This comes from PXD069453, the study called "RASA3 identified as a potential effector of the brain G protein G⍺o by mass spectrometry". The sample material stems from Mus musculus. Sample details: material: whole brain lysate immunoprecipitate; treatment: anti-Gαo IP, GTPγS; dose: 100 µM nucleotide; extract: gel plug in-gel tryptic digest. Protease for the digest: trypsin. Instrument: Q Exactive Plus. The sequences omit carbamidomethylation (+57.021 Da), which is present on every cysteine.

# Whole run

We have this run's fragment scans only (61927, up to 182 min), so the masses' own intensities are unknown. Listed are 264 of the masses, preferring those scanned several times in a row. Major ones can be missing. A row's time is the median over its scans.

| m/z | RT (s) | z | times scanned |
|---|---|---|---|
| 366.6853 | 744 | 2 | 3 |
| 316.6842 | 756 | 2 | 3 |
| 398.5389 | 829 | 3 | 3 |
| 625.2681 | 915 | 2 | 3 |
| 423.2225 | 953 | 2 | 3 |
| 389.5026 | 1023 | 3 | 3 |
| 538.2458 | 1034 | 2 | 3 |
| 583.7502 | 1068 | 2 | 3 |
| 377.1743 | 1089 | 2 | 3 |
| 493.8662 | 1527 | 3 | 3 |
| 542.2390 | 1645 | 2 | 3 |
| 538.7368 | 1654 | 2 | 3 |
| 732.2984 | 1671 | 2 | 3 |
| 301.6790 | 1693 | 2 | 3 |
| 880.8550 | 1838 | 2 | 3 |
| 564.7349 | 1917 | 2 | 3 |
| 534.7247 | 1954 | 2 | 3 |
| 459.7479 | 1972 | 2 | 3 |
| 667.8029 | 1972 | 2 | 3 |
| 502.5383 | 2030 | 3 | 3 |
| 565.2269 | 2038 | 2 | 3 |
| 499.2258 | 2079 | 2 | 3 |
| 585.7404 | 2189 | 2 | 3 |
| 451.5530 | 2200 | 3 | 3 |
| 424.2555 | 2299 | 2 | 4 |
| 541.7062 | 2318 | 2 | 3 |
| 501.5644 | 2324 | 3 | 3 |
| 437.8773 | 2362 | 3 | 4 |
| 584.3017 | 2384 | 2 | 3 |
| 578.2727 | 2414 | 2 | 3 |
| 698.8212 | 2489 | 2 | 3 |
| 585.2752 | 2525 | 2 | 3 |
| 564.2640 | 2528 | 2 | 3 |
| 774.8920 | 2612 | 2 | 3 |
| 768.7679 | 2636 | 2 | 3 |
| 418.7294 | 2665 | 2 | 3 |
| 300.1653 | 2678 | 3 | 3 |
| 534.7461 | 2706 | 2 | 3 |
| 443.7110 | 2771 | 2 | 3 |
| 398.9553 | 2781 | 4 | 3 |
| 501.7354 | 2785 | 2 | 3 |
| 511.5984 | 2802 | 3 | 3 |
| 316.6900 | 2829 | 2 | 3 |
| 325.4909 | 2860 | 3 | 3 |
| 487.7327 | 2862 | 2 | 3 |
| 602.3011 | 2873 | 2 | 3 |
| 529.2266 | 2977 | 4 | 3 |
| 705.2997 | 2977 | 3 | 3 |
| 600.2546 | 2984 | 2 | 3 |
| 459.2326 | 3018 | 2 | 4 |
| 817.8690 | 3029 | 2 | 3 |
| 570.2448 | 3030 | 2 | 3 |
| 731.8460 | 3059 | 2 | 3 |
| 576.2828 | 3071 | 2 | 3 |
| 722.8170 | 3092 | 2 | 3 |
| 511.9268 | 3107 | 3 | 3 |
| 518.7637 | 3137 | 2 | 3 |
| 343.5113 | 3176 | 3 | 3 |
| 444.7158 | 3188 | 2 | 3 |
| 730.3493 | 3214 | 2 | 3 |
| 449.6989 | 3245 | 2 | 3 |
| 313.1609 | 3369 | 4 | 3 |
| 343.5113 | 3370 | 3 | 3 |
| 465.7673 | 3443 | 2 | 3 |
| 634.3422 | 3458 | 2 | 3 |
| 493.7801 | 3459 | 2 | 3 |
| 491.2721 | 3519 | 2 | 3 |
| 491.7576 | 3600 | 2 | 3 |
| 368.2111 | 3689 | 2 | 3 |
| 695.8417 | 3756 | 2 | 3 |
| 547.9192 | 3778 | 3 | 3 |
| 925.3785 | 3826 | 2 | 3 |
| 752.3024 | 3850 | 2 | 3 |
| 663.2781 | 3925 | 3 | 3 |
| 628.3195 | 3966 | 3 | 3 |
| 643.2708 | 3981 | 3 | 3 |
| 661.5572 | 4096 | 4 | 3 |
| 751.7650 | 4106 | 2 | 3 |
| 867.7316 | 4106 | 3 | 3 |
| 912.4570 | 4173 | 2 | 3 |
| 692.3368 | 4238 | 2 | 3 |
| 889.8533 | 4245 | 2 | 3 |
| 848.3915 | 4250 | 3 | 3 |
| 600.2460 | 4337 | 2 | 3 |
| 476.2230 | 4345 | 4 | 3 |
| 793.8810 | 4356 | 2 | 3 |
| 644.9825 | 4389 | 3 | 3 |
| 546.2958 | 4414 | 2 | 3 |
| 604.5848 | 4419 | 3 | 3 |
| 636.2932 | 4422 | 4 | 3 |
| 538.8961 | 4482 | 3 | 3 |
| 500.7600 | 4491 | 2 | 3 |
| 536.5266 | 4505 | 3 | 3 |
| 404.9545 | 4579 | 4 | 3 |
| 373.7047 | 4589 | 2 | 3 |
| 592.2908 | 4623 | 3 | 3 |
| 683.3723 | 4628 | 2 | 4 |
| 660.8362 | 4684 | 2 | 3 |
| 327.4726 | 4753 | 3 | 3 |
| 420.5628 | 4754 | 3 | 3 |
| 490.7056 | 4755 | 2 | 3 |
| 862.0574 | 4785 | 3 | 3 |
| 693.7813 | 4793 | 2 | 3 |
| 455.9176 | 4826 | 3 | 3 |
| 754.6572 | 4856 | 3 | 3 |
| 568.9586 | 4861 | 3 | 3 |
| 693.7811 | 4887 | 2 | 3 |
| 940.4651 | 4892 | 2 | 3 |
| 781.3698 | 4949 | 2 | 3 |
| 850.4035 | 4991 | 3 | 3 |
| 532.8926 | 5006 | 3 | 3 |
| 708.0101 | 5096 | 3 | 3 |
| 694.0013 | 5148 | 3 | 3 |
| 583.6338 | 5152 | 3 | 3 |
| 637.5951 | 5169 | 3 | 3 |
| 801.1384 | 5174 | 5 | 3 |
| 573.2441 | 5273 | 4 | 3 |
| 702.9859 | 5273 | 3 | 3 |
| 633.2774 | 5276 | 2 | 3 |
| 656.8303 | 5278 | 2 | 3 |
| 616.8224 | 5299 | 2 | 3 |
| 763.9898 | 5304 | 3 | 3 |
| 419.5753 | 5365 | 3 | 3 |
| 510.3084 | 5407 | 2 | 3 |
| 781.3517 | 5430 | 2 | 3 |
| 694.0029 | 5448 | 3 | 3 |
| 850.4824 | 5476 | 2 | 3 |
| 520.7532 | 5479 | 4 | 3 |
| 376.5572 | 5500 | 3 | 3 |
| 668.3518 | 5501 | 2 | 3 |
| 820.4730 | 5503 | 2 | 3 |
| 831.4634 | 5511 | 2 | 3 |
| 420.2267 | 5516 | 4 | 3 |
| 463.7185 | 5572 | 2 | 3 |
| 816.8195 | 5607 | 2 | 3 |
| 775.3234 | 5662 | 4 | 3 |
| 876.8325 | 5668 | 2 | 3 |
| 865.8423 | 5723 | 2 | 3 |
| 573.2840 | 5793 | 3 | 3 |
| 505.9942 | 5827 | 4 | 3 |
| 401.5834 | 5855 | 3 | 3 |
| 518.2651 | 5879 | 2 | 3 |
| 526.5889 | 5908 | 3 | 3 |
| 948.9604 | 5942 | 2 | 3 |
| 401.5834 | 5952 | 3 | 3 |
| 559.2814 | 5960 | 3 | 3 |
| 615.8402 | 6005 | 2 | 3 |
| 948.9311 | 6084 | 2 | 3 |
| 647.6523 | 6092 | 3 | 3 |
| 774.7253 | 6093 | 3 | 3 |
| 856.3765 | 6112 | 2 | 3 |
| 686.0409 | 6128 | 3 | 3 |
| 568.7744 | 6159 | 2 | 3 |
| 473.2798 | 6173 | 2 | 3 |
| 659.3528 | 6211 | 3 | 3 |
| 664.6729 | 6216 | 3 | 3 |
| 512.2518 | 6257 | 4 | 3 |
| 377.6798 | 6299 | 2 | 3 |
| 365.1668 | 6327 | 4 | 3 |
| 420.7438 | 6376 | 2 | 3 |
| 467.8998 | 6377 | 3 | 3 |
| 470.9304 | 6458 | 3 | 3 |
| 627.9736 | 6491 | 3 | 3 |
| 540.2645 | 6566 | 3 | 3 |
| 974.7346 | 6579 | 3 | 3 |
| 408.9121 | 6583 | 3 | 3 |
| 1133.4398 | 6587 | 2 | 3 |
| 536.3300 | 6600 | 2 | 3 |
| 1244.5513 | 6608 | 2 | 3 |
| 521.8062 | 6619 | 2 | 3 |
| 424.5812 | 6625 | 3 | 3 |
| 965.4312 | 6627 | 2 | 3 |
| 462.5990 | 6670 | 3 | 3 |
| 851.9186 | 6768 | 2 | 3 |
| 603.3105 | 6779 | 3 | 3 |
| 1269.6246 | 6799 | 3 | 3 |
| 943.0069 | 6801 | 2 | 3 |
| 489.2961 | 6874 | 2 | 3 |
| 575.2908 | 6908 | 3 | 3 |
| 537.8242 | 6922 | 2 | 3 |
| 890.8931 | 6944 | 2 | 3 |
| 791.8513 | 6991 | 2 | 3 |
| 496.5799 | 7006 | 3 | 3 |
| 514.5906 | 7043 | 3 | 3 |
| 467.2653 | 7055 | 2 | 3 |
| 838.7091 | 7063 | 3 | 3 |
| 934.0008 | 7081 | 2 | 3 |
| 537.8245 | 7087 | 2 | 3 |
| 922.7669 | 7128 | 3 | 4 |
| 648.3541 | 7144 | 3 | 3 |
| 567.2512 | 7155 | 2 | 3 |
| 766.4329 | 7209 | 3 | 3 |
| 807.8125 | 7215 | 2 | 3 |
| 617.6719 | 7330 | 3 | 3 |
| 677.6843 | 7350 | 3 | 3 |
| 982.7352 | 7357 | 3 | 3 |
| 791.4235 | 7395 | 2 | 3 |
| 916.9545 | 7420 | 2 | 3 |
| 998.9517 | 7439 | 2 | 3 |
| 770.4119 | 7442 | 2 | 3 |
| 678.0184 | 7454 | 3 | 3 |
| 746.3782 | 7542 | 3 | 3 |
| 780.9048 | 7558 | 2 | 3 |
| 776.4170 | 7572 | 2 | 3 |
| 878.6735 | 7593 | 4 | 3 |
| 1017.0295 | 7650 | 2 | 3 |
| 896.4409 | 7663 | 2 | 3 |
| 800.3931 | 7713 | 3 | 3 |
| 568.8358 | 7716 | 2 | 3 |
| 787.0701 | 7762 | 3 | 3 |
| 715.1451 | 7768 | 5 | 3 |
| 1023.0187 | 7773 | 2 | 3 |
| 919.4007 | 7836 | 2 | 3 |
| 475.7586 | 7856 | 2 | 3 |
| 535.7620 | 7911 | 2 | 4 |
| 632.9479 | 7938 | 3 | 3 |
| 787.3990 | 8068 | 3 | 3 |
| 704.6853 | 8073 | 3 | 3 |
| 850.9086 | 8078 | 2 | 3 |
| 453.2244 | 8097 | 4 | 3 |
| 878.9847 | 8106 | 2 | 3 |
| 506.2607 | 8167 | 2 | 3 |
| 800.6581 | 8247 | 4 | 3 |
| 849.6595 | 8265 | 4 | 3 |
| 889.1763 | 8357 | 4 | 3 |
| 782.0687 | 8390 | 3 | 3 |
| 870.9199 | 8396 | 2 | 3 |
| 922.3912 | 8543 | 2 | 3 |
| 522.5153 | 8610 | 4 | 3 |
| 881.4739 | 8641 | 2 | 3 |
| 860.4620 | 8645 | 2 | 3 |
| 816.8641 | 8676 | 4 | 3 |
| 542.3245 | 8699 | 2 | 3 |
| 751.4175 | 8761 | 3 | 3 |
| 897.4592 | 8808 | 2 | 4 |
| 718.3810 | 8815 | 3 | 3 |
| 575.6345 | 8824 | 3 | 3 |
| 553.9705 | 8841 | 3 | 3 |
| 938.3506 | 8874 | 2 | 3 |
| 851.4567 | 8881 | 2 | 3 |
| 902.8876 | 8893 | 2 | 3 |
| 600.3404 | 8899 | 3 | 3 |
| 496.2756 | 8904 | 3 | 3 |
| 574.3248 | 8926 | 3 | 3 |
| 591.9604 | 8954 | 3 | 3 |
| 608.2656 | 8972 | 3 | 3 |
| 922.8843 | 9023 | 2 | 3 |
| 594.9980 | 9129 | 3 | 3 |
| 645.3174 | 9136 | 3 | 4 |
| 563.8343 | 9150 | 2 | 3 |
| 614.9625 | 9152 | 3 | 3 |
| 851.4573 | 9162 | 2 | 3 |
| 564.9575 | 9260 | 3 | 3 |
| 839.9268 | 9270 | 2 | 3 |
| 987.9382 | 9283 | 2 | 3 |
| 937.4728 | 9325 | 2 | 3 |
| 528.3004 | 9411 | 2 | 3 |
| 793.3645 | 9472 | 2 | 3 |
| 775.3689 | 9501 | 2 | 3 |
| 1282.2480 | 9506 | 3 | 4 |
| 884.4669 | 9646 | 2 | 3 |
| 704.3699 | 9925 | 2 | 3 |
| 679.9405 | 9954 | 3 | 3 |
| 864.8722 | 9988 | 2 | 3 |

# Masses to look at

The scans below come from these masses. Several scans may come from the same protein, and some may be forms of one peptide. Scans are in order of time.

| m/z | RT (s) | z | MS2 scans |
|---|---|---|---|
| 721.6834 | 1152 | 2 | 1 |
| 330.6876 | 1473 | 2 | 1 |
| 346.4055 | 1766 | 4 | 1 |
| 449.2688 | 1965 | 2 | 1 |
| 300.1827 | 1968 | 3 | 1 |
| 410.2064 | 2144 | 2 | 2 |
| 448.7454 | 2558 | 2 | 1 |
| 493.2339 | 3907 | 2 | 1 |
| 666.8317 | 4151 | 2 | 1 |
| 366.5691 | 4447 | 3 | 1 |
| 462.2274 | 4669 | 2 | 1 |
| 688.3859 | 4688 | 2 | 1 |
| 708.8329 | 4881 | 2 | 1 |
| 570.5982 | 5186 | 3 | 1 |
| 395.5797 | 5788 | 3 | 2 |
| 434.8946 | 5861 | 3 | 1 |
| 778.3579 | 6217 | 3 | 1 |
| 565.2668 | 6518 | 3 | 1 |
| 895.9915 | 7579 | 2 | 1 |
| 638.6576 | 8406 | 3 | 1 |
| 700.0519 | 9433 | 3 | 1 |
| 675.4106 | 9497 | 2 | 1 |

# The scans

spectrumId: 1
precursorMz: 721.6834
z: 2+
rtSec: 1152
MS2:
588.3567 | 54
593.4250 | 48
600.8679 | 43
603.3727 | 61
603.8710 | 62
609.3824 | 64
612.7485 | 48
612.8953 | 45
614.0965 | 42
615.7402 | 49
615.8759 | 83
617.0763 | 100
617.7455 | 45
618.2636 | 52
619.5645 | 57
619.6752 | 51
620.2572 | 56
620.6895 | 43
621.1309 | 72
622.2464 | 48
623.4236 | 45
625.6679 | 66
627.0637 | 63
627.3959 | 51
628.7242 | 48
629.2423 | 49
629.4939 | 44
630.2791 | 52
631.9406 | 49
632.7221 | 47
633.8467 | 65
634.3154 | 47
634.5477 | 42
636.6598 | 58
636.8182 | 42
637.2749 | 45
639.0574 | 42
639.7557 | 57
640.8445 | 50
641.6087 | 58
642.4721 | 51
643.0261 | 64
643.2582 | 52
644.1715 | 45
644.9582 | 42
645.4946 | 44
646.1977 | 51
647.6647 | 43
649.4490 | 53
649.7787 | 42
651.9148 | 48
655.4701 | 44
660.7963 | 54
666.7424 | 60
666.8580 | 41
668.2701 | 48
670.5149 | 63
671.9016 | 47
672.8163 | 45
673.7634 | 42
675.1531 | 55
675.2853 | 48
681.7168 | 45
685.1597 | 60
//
Fragment annotation: no assignments
Candidate peptides: no peptide assigned

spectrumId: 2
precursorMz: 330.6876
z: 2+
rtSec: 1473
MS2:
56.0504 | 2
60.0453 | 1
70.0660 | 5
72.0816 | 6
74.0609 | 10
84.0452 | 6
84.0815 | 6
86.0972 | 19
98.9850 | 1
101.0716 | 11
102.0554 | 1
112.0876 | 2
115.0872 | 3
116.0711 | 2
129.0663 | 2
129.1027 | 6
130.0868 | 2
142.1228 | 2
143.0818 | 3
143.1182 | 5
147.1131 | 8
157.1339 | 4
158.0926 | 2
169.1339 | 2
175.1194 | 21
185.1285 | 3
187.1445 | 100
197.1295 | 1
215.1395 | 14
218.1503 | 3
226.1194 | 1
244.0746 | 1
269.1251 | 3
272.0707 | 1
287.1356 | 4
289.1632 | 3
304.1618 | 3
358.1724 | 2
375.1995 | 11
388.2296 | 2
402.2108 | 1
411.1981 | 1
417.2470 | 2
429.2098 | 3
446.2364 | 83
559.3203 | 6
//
Fragment annotation:
147.1131: y1 +K
375.1995: y4 +NGG
446.2364: y5 +A
559.3203: y6 +L
215.1395: b2 +TL
129.1027: y1-H2O
130.0868: y1-NH3
358.1724: y4-NH3
429.2098: y5-NH3
197.1295: b2-H2O
74.0609: a1
187.1445: a2
157.1339: int(LA-CO)
185.1285: int(LA)
84.0815: imm K-NH3
86.0972: imm L/I
Candidate peptides:
#1 TLANGGK (moderate)

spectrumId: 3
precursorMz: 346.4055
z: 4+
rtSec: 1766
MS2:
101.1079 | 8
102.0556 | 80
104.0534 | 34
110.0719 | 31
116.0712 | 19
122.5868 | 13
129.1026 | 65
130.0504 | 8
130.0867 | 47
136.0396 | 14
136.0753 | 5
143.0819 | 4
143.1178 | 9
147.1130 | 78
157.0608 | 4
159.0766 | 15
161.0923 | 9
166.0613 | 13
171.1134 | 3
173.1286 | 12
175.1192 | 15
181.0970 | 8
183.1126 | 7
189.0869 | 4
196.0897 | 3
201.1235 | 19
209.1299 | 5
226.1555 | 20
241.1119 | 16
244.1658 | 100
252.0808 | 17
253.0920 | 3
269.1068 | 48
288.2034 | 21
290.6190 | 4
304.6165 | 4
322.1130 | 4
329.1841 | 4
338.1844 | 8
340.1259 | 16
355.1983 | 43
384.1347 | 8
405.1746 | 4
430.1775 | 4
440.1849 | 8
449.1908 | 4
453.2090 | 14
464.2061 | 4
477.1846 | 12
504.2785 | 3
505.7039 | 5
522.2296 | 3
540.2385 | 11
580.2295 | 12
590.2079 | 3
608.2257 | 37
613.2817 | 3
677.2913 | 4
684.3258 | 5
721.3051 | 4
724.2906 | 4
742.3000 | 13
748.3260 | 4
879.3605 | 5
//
Fragment annotation:
147.1130: y1 +K
244.1658: y2 +P
122.5868: y2(2+)
269.1068: b2 +MH
384.1347: b3 +D
608.2257: b5 +SH
304.6165: b5(2+)
721.3051: b6 +L
505.7039: b9(2+) +SSD
129.1026: y1-H2O
130.0867: y1-NH3
226.1555: y2-H2O
355.1983: y3-H2O
580.2295: a5
173.1286: int(LS-CO)
183.1126: int(LS-H2O)
201.1235: int(LS)
253.0920: int(HD)
322.1130: int(HDS-H2O)
338.1844: int(SHL)
340.1259: int(HDS)
453.2090: int(DSHL)
477.1846: int(HDSH)
101.1079: imm K
102.0556: imm E
104.0534: imm M
110.0719: imm H
Candidate peptides:
#1 MHDSHLSSDEPK (very strong)
From: Excitatory amino acid transporter 2 (Slc1a2, P43006)

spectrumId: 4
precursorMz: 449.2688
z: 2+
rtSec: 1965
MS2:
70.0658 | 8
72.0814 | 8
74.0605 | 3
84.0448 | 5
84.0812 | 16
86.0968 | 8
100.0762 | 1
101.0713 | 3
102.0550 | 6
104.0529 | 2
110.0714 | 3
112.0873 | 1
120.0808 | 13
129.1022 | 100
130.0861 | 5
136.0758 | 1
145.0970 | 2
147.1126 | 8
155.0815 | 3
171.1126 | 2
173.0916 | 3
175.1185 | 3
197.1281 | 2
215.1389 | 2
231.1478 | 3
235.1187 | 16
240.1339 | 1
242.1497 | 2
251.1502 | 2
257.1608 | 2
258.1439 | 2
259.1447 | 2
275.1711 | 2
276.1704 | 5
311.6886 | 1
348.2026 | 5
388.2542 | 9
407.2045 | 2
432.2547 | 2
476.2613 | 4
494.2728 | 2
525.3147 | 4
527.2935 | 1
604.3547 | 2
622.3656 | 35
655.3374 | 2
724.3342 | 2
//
Fragment annotation:
147.1126: y1 +K
275.1711: y2 +Q
388.2542: y3 +L
525.3147: y4 +H
622.3656: y5 +P
311.6886: y5(2+)
276.1704: b2 +FK
129.1022: y1-H2O
130.0861: y1-NH3
257.1608: y2-H2O
258.1439: y2-NH3
259.1447: b2-NH3
348.2026: int(PHL)
476.2613: int(PHLQ)
70.0658: imm P
84.0448: imm Q-NH3
84.0812: imm K-NH3
86.0968: imm L/I
101.0713: imm Q
110.0714: imm H
120.0808: imm F
Candidate peptides:
#1 FKPHLQK (very strong)
From: Tumor necrosis factor alpha-induced protein 8 (Tnfaip8, Q921Z5)

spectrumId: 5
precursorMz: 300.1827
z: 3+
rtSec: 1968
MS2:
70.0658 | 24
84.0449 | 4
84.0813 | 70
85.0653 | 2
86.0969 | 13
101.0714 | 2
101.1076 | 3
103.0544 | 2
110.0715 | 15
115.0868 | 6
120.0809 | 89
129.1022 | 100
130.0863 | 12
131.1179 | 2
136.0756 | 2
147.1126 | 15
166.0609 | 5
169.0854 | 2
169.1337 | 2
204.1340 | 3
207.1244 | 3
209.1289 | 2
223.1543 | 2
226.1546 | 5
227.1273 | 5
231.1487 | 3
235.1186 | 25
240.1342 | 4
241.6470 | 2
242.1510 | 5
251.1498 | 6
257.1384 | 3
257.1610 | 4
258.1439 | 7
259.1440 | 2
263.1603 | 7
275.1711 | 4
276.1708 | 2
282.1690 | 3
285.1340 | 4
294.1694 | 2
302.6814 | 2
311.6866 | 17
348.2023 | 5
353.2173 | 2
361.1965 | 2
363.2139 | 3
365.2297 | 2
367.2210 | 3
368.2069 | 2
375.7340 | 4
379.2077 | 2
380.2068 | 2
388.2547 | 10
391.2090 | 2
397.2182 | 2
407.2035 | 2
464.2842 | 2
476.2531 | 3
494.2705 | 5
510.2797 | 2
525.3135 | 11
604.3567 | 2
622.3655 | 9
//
Fragment annotation:
147.1126: y1 +K
275.1711: y2 +Q
388.2547: y3 +L
525.3135: y4 +H
263.1603: y4(2+)
622.3655: y5 +P
311.6866: y5(2+)
375.7340: y6(2+) +K
276.1708: b2 +FK
510.2797: b4 +PH
129.1022: y1-H2O
130.0863: y1-NH3
257.1610: y2-H2O
258.1439: y2-NH3
367.2210: y6-NH3(2+)
259.1440: b2-NH3
294.1694: precursor-NH3(3+)
207.1244: int(PH-CO)
223.1543: int(HL-CO)
226.1546: int(KP)
235.1186: int(PH)
242.1510: int(LQ)
251.1498: int(HL)
348.2023: int(PHL)
363.2139: int(KPH)
379.2077: int(HLQ)
70.0658: imm P
84.0449: imm Q-NH3
84.0813: imm K-NH3
86.0969: imm L/I
101.0714: imm Q
101.1076: imm K
110.0715: imm H
120.0809: imm F
Candidate peptides:
#1 FKPHLQK with an M+1 precursor (very strong)
From: Tumor necrosis factor alpha-induced protein 8 (Tnfaip8, Q921Z5)

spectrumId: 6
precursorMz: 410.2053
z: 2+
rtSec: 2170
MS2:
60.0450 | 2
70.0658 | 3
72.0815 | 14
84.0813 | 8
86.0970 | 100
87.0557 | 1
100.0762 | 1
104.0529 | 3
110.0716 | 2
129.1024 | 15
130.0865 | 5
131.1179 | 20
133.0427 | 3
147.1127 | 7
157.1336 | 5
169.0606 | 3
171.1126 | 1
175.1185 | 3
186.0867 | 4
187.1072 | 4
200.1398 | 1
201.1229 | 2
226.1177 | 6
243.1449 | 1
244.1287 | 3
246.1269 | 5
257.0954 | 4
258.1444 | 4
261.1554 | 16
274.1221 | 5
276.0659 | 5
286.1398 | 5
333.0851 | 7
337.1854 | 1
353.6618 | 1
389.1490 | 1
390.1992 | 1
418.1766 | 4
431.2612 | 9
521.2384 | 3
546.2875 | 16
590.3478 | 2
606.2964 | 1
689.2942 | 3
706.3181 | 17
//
Fragment annotation:
147.1127: y1 +K
261.1554: y2 +N
431.2612: y4 +GI
546.2875: y5 +D
706.3181: y6 +C
353.6618: y6(2+)
274.1221: b2 +LC
389.1490: b3 +D
129.1024: y1-H2O
130.0865: y1-NH3
243.1449: y2-H2O
244.1287: y2-NH3
689.2942: y6-NH3
246.1269: a2
171.1126: int(GI)
276.0659: int(CD)
286.1398: int(DGI)
333.0851: int(CDG)
84.0813: imm K-NH3
86.0970: imm L/I
87.0557: imm N
133.0427: imm C(cam)
Candidate peptides:
#1 LCDGINK (very strong)
From: Tumor necrosis factor alpha-induced protein 8 (Tnfaip8, Q921Z5) (or a close relative)

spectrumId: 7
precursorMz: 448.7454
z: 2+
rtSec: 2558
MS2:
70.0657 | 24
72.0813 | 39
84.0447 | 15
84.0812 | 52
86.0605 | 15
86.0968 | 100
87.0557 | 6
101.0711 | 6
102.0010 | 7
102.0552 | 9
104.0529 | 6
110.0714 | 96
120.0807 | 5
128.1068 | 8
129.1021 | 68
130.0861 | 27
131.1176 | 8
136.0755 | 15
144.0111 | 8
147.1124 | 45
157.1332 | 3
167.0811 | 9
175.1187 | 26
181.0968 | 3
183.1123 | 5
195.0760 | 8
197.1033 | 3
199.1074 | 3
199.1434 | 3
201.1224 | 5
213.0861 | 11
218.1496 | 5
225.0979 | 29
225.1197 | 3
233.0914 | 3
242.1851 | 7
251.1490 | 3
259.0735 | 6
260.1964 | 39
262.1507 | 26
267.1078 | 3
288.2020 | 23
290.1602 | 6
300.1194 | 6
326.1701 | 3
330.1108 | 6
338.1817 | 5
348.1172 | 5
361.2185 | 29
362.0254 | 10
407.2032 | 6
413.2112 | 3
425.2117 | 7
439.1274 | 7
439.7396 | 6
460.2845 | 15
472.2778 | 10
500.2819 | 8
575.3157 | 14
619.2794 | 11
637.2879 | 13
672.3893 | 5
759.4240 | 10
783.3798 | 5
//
Fragment annotation:
147.1124: y1 +K
260.1964: y2 +L
472.2778: y4 +PD
672.3893: y6 +LS
759.4240: y7 +S
225.0979: b2 +HS
338.1817: b3 +L
425.2117: b4 +S
637.2879: b6 +PD
129.1021: y1-H2O
130.0861: y1-NH3
242.1851: y2-H2O
407.2032: b4-H2O
619.2794: b6-H2O
197.1033: a2
439.7396: precursor-H2O(2+)
183.1123: int(SL-H2O)
201.1224: int(SL)
213.0861: int(PD)
300.1194: int(SPD)
326.1701: int(PDL)
70.0657: imm P
84.0812: imm K-NH3
86.0968: imm L/I
110.0714: imm H
Candidate peptides:
#1 HSLSPDLK (very strong)
From: Inactive dipeptidyl peptidase 10 (Dpp10, Q6NXK7)

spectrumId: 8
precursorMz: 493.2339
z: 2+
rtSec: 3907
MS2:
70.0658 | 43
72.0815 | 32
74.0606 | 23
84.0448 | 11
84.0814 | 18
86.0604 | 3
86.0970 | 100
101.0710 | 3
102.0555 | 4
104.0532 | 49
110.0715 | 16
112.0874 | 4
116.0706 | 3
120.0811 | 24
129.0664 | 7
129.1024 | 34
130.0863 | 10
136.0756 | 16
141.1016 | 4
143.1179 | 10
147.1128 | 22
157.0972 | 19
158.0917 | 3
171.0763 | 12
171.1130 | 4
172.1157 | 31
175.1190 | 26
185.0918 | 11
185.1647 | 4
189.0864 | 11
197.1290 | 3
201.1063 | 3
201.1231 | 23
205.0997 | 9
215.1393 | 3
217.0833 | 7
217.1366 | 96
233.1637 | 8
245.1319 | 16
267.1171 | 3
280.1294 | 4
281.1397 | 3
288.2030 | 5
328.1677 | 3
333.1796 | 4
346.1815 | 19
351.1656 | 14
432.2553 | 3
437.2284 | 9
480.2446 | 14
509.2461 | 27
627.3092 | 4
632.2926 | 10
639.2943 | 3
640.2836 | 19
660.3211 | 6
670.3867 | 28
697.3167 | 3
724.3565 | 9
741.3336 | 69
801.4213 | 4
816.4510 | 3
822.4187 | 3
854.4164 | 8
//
Fragment annotation:
175.1190: y1 +R
509.2461: y4 +YGN
741.3336: y6 +TM
854.4164: y7 +I
245.1319: b2 +MI
346.1815: b3 +T
640.2836: b5 +MY
158.0917: y1-NH3
328.1677: b3-H2O
217.1366: a2
197.1290: int(IT-H2O)
215.1393: int(IT)
74.0606: imm T
86.0970: imm L/I
104.0532: imm M
112.0874: imm R-NH3
136.0756: imm Y
Candidate peptides:
#1 MITMYGNR (very strong)
From: Exportin-7 (Xpo7, Q9EPK7)

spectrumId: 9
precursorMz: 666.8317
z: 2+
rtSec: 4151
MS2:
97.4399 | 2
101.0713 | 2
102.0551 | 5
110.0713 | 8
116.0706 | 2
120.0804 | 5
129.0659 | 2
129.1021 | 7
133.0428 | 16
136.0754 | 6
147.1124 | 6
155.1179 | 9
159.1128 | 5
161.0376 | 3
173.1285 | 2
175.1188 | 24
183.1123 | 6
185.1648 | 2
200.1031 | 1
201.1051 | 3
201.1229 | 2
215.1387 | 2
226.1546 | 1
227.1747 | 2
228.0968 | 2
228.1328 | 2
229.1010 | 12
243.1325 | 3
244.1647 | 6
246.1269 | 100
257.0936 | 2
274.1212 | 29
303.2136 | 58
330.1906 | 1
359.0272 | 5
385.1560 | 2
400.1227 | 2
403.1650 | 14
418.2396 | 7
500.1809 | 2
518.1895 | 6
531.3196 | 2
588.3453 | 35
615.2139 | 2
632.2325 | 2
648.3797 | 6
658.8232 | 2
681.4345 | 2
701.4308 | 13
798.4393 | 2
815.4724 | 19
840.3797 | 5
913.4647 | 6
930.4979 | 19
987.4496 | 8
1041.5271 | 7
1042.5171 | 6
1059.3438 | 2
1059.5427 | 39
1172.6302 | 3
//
Fragment annotation:
175.1188: y1 +R
303.2136: y2 +K
418.2396: y3 +D
531.3196: y4 +I
588.3453: y5 +G
701.4308: y6 +L
815.4724: y7 +N
930.4979: y8 +D
1059.5427: y9 +E
1172.6302: y10 +L
274.1212: b2 +CL
403.1650: b3 +E
518.1895: b4 +D
632.2325: b5 +N
798.4393: y7-NH3
913.4647: y8-NH3
1041.5271: y9-H2O
1042.5171: y9-NH3
385.1560: b3-H2O
500.1809: b4-H2O
133.0428: a1
246.1269: a2
215.1387: int(LE-CO)
228.1328: int(NL)
243.1325: int(LE)
102.0551: imm E
Candidate peptides:
#1 CLEDNLGIDKR (very strong)
From: Excitatory amino acid transporter 2 (Slc1a2, P43006)

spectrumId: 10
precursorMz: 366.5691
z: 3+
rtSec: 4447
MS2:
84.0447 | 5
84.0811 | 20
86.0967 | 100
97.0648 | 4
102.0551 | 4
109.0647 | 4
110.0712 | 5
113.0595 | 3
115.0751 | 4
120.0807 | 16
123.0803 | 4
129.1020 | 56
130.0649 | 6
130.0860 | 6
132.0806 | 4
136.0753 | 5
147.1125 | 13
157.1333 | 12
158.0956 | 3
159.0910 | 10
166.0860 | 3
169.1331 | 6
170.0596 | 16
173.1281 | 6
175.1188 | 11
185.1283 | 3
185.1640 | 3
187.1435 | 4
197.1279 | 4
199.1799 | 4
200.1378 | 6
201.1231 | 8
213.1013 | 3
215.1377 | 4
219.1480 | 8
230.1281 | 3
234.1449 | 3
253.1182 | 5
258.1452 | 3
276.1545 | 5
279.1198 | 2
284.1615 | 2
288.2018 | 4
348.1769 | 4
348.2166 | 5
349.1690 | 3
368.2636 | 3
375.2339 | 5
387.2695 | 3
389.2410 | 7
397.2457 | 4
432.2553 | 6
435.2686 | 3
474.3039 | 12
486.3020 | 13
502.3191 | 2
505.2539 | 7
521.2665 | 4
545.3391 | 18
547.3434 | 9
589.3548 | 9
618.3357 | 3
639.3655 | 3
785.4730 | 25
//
Fragment annotation:
147.1125: y1 +K
276.1545: y2 +E
389.2410: y3 +L
502.3191: y4 +L
589.3548: y5 +S
785.4730: y7 +PV
185.1283: b2 +IA
129.1020: y1-H2O
130.0860: y1-NH3
258.1452: y2-H2O
197.1279: b4-NH3(2+)
157.1333: a2
284.1615: int(PVS)
397.2457: int(PVSL)
639.3655: int(PVSLLE)
84.0447: imm E-H2O
84.0811: imm K-NH3
86.0967: imm L/I
102.0551: imm E
Candidate peptides:
#1 IAKPVSLLEK (very strong)
From: Myc box-dependent-interacting protein 1 (Bin1, O08539)

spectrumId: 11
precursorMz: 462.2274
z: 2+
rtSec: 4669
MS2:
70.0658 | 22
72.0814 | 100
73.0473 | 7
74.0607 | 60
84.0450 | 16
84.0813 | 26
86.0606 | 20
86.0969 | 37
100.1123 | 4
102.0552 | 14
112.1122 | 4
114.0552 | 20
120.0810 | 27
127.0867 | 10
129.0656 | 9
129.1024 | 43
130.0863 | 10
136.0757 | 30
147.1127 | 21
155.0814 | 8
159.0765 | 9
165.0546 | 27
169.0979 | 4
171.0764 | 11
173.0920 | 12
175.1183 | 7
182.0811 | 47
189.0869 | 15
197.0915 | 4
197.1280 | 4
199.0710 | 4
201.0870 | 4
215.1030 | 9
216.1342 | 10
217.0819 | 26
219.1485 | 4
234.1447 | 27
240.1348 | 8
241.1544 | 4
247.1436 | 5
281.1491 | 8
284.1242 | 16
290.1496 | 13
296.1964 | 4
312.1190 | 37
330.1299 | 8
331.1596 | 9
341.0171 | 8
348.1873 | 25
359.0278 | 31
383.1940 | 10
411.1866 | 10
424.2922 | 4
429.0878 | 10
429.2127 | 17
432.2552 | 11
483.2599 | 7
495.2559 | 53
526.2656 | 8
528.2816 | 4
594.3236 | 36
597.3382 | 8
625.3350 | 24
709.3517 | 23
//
Fragment annotation:
147.1127: y1 +K
234.1447: y2 +S
348.1873: y3 +N
495.2559: y4 +F
594.3236: y5 +V
709.3517: y6 +D
114.0552: b1 +(ac)-A
215.1030: b2 +T
330.1299: b3 +D
129.1024: y1-H2O
130.0863: y1-NH3
216.1342: y2-H2O
331.1596: y3-NH3
197.0915: b2-H2O
312.1190: b3-H2O
411.1866: b4-H2O
86.0606: a1
189.0869: int(TD-CO)
199.0710: int(TD-H2O)
217.0819: int(TD)
219.1485: int(VF-CO)
247.1436: int(VF)
72.0814: imm V
74.0607: imm T
84.0813: imm K-NH3
120.0810: imm F
Candidate peptides:
#1 (ac)-ATDVFNSK (very strong)
From: Tumor necrosis factor alpha-induced protein 8 (Tnfaip8, Q921Z5)

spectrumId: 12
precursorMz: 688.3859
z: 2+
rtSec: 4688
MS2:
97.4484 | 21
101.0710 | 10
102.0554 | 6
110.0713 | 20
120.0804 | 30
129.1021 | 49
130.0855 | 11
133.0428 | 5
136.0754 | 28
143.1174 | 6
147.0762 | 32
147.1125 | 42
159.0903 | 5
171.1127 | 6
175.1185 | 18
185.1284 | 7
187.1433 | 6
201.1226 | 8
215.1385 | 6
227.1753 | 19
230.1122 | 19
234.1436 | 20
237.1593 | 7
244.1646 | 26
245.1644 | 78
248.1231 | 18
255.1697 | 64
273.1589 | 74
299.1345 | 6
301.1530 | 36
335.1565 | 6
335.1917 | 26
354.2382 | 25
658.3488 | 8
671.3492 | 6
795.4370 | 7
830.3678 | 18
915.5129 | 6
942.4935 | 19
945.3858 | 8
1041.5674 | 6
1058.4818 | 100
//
Fragment annotation:
147.1125: y1 +K
234.1436: y2 +S
335.1917: y3 +T
171.1127: b2 +AV
795.4370: b7
942.4935: b8 +F
1041.5674: b9 +V
129.1021: y1-H2O
130.0855: y1-NH3
143.1174: a2
102.0554: imm E
120.0804: imm F
Candidate peptides:
#1 AVPREELFVTSK (strong)
From: Aldo-keto reductase family 1 member A1 (Akr1a1, Q9JII6)

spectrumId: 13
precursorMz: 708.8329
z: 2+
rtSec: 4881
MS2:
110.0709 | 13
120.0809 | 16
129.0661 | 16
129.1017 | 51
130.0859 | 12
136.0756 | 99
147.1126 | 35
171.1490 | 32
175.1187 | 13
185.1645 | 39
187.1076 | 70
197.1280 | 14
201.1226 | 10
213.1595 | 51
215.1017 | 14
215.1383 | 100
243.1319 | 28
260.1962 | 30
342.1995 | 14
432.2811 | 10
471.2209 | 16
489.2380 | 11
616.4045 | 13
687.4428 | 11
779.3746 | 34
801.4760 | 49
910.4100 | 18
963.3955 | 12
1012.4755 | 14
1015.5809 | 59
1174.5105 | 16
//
Fragment annotation:
147.1126: y1 +K
260.1962: y2 +I
779.3746: y7
910.4100: y8 +M
1174.5105: y10 +YT
243.1319: b2 +EI
129.1017: y1-H2O
130.0859: y1-NH3
489.2380: b4-H2O
215.1383: a2
136.0756: imm Y
Candidate peptides:
#1 EIYTMDSTTDIK (strong)
From: Lysosome-associated membrane glycoprotein 1 (Lamp1, P11438)

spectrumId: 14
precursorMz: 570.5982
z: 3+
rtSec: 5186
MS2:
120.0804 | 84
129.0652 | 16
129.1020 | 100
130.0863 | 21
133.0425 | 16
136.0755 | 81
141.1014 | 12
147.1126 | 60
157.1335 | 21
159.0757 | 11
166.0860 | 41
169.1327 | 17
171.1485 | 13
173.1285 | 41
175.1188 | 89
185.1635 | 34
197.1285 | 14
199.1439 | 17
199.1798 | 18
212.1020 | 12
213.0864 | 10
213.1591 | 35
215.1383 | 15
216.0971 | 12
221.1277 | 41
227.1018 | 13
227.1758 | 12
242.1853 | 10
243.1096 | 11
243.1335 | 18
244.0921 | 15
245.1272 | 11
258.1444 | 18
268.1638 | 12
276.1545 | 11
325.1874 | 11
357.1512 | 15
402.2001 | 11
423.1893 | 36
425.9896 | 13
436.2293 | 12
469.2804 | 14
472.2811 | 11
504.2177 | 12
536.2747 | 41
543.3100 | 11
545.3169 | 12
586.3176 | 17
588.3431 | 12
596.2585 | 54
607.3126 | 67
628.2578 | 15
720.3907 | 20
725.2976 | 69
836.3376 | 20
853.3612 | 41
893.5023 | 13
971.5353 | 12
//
Fragment annotation:
147.1126: y1 +K
276.1545: y2 +E
423.1893: y3 +M(ox)
212.1020: y3(2+)
536.2747: y4 +L
607.3126: y5 +A
720.3907: y6 +L
357.1512: b3 +NNQ
504.2177: b4 +F
129.1020: y1-H2O
130.0863: y1-NH3
258.1444: y2-H2O
543.3100: y5-CH4SO
120.0804: imm F
Candidate peptides:
#1 NNQFNQDELALM(ox)EK (very strong)
From: Tumor necrosis factor alpha-induced protein 8 (Tnfaip8, Q921Z5)

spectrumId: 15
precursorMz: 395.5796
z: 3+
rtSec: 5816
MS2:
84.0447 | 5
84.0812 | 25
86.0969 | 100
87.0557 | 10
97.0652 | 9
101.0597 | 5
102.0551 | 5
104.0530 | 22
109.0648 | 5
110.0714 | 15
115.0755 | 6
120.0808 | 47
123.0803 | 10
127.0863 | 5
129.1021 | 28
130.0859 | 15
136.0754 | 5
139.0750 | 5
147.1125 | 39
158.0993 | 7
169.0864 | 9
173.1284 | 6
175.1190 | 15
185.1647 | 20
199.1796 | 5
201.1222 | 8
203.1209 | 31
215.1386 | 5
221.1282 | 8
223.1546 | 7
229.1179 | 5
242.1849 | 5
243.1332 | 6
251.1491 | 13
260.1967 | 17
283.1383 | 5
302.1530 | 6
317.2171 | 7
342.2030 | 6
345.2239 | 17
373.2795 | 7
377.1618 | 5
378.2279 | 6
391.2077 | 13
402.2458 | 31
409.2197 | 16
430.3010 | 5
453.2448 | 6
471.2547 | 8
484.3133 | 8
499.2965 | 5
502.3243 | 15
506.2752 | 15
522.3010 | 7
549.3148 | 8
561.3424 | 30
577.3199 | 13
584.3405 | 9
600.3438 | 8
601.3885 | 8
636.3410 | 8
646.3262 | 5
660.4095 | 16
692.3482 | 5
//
Fragment annotation:
147.1125: y1 +K
317.2171: y3 +LG
215.1386: b2 +TI
499.2965: b4 +QR
129.1021: y1-H2O
130.0859: y1-NH3
84.0447: imm Q-NH3
84.0812: imm K-NH3
86.0969: imm L/I
87.0557: imm N
Candidate peptides:
#1 TIQRNRVLGK (weak)
#2 AITVQEIAVLK (very weak)
From: Small ribosomal subunit protein eS19 (Rps19, D3Z722), if the peptide is right

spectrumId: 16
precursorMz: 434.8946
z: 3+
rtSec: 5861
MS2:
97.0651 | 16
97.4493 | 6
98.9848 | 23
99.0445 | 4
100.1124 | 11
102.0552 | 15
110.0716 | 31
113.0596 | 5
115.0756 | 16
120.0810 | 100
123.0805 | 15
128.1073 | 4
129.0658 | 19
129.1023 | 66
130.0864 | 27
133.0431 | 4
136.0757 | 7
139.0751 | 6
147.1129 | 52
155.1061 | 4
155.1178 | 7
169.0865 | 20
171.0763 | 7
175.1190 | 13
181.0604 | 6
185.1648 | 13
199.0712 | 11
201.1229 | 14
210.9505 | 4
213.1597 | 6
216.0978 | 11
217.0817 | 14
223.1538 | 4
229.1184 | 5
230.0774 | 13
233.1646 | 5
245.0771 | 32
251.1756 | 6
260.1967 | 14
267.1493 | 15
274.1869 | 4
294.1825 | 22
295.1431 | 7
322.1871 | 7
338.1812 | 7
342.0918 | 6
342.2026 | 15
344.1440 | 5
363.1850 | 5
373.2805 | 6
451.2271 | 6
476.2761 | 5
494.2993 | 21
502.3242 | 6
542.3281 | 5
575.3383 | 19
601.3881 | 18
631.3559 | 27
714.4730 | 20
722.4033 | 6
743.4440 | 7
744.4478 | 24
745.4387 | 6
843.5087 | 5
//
Fragment annotation:
147.1129: y1 +K
294.1825: y2 +F
494.2993: y4 +SI
631.3559: y5 +H
744.4478: y6 +I
843.5087: y7 +V
216.0978: b2 +TN
129.1023: y1-H2O
130.0864: y1-NH3
199.0712: b2-NH3
338.1812: int(IHS)
342.2026: int(EVI)
344.1440: int(DEV)
102.0552: imm E
110.0716: imm H
120.0810: imm F
Candidate peptides:
#1 TNDEVIHSIFK (very strong)
From: Transportin-3 (Tnpo3, Q6P2B1)

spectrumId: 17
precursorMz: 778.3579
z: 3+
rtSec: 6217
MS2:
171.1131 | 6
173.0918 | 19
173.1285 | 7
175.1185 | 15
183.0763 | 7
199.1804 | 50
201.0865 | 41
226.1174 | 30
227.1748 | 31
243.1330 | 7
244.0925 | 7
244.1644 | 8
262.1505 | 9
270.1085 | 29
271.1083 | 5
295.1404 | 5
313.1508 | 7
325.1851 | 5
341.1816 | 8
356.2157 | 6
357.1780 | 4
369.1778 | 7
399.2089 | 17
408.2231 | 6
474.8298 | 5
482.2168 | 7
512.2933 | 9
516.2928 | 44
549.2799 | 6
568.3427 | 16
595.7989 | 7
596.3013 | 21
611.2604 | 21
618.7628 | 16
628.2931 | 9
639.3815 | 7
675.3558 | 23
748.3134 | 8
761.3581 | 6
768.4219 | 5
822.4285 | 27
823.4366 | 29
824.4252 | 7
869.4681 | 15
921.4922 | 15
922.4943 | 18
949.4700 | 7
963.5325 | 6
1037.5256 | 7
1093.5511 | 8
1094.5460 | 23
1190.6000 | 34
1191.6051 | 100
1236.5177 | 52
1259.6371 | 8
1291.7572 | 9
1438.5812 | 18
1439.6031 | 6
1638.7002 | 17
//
Fragment annotation:
175.1185: y1 +R
482.2168: y3 +FC
611.2604: y4 +E
748.3134: y5 +H
1236.5177: y9
618.7628: y9(2+)
1438.5812: y11 +SD
1638.7002: y13 +SL
227.1748: b2 +IL
356.2157: b3 +E
199.1804: a2
295.1404: int(PQS-H2O)
313.1508: int(PQS)
357.1780: int(LEN)
628.2931: int(PQSLSD)
Candidate peptides:
#1 ILENPQSLSDPNNYHEFCR (very strong)
From: Exportin-7 (Xpo7, Q9EPK7)

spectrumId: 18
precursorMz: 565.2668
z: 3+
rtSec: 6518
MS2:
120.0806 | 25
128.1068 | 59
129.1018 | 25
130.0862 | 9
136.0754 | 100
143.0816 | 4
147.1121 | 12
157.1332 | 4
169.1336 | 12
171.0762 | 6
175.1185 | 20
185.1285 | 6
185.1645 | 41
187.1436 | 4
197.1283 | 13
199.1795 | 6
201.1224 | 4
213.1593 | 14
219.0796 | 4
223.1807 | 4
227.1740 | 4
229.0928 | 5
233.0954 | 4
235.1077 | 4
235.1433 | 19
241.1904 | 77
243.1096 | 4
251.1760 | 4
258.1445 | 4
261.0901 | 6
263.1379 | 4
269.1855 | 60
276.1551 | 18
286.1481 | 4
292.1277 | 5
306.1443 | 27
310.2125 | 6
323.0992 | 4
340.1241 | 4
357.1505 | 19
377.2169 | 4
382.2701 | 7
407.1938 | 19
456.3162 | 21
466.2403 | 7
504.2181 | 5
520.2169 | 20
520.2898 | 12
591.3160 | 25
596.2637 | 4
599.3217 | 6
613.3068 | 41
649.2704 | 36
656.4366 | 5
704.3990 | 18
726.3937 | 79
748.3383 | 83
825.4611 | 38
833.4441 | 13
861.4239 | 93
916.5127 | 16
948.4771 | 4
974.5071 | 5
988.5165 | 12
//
Relative to scan 14, this peptide measures about 15.99 Da lighter. The peaks in common include scan 14's b3, b4, y1 and y2. Shifted by that mass: that scan's y3 to 407.1938, y5 to 591.3160, y6 to 704.3990.
Fragment annotation:
147.1121: y1 +K
276.1551: y2 +E
407.1938: y3 +M
591.3160: y5 +AL
704.3990: y6 +L
833.4441: y7 +E
948.4771: y8 +D
229.0928: b2 +NN
357.1505: b3 +Q
504.2181: b4 +F
129.1018: y1-H2O
130.0862: y1-NH3
258.1445: y2-H2O
340.1241: b3-NH3
120.0806: imm F
Candidate peptides:
#1 NNQFNQDELALMEK (very strong)
From: Tumor necrosis factor alpha-induced protein 8 (Tnfaip8, Q921Z5)

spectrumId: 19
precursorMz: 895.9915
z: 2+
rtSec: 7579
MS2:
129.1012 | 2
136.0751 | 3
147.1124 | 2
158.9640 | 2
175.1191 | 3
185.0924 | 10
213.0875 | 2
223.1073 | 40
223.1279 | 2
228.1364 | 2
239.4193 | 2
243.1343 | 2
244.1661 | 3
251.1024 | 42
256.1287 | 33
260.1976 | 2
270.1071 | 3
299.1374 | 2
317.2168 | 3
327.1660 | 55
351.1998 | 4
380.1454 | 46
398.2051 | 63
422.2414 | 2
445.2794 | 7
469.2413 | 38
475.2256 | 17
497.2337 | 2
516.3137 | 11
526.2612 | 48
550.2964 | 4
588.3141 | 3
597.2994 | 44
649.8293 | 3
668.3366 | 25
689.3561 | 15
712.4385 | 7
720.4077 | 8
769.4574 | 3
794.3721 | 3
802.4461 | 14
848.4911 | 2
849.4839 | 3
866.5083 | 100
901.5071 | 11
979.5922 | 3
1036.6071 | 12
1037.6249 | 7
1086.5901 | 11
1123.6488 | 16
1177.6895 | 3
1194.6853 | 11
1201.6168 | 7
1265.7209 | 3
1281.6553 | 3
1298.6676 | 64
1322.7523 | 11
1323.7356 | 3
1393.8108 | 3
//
Fragment annotation:
147.1124: y1 +K
260.1976: y2 +L
317.2168: y3 +G
445.2794: y4 +Q
516.3137: y5 +A
712.4385: y7 +PV
769.4574: y8 +G
866.5083: y9 +P
979.5922: y10 +L
1036.6071: y11 +G
1123.6488: y12 +S
1194.6853: y13 +A
1265.7209: y14 +A
1322.7523: y15 +G
185.0924: b2 +(ac)-AA
256.1287: b3 +A
327.1660: b4 +A
398.2051: b5 +A
469.2413: b6 +A
526.2612: b7 +G
597.2994: b8 +A
668.3366: b9 +A
129.1012: y1-H2O
849.4839: y9-NH3
794.3721: b11-H2O
228.1364: a3
351.1998: int(PGPV)
422.2414: int(PGPVA)
550.2964: int(PGPVAQ)
Candidate peptides:
#1 (ac)-AAAAAAGAASGLPGPVAQGLK (very strong)
From: Importin-9 (Ipo9, Q91YE6)

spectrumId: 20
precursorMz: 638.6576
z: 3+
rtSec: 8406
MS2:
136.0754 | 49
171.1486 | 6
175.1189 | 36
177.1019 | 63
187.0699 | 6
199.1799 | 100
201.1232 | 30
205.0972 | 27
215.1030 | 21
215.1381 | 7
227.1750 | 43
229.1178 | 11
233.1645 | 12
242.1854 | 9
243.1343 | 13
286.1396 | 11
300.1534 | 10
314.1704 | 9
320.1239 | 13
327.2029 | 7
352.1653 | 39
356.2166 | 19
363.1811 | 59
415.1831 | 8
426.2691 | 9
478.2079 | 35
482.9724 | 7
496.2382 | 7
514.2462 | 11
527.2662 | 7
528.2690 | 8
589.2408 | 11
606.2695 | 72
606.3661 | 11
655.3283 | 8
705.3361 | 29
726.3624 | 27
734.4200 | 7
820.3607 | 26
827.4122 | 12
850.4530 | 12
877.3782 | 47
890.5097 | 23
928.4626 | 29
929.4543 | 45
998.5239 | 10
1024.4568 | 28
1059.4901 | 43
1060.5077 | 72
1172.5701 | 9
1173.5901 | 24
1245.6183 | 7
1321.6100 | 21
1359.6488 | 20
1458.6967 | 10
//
Fragment annotation:
175.1189: y1 +R
363.1811: y3 +GM
478.2079: y4 +D
606.2695: y5 +Q
705.3361: y6 +V
820.3607: y7 +D
877.3782: y8 +G
1024.4568: y9 +F
1321.6100: y12 +PTV
205.0972: b2 +GF
352.1653: b3 +F
890.5097: b8
589.2408: y5-NH3
177.1019: a2
320.1239: int(FGD)
327.2029: int(KPT)
426.2691: int(KPTV)
Candidate peptides:
#1 GFFIKPTVFGDVQDGMR (very strong)
From: Aldehyde dehydrogenase X, mitochondrial (Aldh1b1, Q9CZS1)

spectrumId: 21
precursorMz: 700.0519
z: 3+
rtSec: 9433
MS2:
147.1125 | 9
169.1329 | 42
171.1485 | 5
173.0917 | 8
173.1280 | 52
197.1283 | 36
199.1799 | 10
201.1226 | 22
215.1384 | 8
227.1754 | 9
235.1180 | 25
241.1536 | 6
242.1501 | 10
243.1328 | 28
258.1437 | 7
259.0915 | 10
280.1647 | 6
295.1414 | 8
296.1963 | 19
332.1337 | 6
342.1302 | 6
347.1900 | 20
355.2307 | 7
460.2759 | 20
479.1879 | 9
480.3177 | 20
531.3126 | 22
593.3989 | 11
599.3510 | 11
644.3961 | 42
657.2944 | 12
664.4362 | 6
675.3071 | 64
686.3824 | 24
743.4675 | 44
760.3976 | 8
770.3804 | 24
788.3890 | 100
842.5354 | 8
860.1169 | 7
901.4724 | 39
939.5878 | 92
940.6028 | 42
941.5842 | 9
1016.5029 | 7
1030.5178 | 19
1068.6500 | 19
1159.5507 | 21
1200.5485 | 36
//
Fragment annotation:
147.1125: y1 +K
347.1900: y3 +AE
460.2759: y4 +L
531.3126: y5 +A
644.3961: y6 +L
743.4675: y7 +V
842.5354: y8 +V
939.5878: y9 +P
235.1180: b2 +HP
479.1879: b4 +DE
675.3071: b6 +PV
788.3890: b7 +L
901.4724: b8 +L
1030.5178: b9 +E
1159.5507: b10 +E
258.1437: y2-H2O
332.1337: b3-H2O
657.2944: b6-H2O
770.3804: b7-H2O
760.3976: a7
169.1329: int(PV-CO)
197.1283: int(PV)
199.1799: int(LL-CO)
215.1384: int(LE-CO)
227.1754: int(LL)
243.1328: int(LE)
259.0915: int(EE)
296.1963: int(PVV)
342.1302: int(PDE)
480.3177: int(PVVLA)
593.3989: int(PVVLAL)
Candidate peptides:
#1 HPDEPVLLEEPVVLALAEK (very strong)
From: Aldo-keto reductase family 1 member A1 (Akr1a1, Q9JII6)

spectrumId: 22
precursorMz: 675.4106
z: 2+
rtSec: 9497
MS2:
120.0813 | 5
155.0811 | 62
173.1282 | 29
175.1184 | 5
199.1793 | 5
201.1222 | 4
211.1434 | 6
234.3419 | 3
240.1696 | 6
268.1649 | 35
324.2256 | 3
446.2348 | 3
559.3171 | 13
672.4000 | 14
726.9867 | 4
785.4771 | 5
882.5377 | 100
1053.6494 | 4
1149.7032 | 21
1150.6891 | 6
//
Fragment annotation:
175.1184: y1 +R
446.2348: y4 +AAE
559.3171: y5 +L
672.4000: y6 +L
785.4771: y7 +L
882.5377: y8 +P
1149.7032: y11 +PGL
201.1222: b2 +SI
173.1282: a2
155.0811: int(PG)
211.1434: int(IP)
268.1649: int(IPG)
324.2256: int(LPL)
Candidate peptides:
#1 SIPGLPLLLAAER (very strong)
From: Tripartite motif-containing protein 46 (Trim46, Q7TNM2)

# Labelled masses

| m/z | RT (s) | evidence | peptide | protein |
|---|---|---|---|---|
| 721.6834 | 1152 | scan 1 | unknown | - |
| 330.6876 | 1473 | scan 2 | TLANGGK (uncertain) | - |
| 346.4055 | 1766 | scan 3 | MHDSHLSSDEPK | Slc1a2 |
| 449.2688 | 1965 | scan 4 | FKPHLQK | Tnfaip8 |
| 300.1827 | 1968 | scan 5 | FKPHLQK with an M+1 precursor | Tnfaip8 |
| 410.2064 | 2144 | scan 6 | LCDGINK | Tnfaip8 (or a close relative) |
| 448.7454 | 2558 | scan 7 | HSLSPDLK | Dpp10 |
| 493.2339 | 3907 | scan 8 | MITMYGNR | Xpo7 |
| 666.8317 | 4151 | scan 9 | CLEDNLGIDKR | Slc1a2 |
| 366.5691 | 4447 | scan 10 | IAKPVSLLEK | Bin1 |
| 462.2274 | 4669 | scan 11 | (ac)-ATDVFNSK | Tnfaip8 |
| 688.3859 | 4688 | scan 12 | AVPREELFVTSK | Akr1a1 |
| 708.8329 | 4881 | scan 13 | EIYTMDSTTDIK | Lamp1 |
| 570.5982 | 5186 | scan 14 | NNQFNQDELALM(ox)EK | Tnfaip8 |
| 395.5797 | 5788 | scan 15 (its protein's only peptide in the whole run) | TIQRNRVLGK (only a guess) | Rps19, if the peptide is right (rests on one peptide) |
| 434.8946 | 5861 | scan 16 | TNDEVIHSIFK | Tnpo3 |
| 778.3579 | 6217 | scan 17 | ILENPQSLSDPNNYHEFCR | Xpo7 |
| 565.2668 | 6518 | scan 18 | NNQFNQDELALMEK | Tnfaip8 |
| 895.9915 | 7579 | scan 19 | (ac)-AAAAAAGAASGLPGPVAQGLK | Ipo9 |
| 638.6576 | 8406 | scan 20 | GFFIKPTVFGDVQDGMR | Aldh1b1 |
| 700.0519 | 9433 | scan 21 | HPDEPVLLEEPVVLALAEK | Akr1a1 |
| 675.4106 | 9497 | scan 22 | SIPGLPLLLAAER | Trim46 |

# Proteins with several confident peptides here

- Scans 3 and 9: 2 peptides of Excitatory amino acid transporter 2 (Slc1a2, P43006). These scans cover residues 18-29 and 373-383 of its 572 residues.
- Scans 4, 5, 6, 11, 14 and 18: 4 peptides of Tumor necrosis factor alpha-induced protein 8 (Tnfaip8, Q921Z5). These scans cover residues 12-19, 88-101 and 178-191 of its 198 residues. 1 of the peptides could also come from a close relative.
- Scans 8 and 17: 2 peptides of Exportin-7 (Xpo7, Q9EPK7). These scans cover residues 314-332 and 805-812 of its 1087 residues.
- Scans 12 and 21: 2 peptides of Aldo-keto reductase family 1 member A1 (Akr1a1, Q9JII6). These scans cover residues 69-80 and 222-240 of its 325 residues.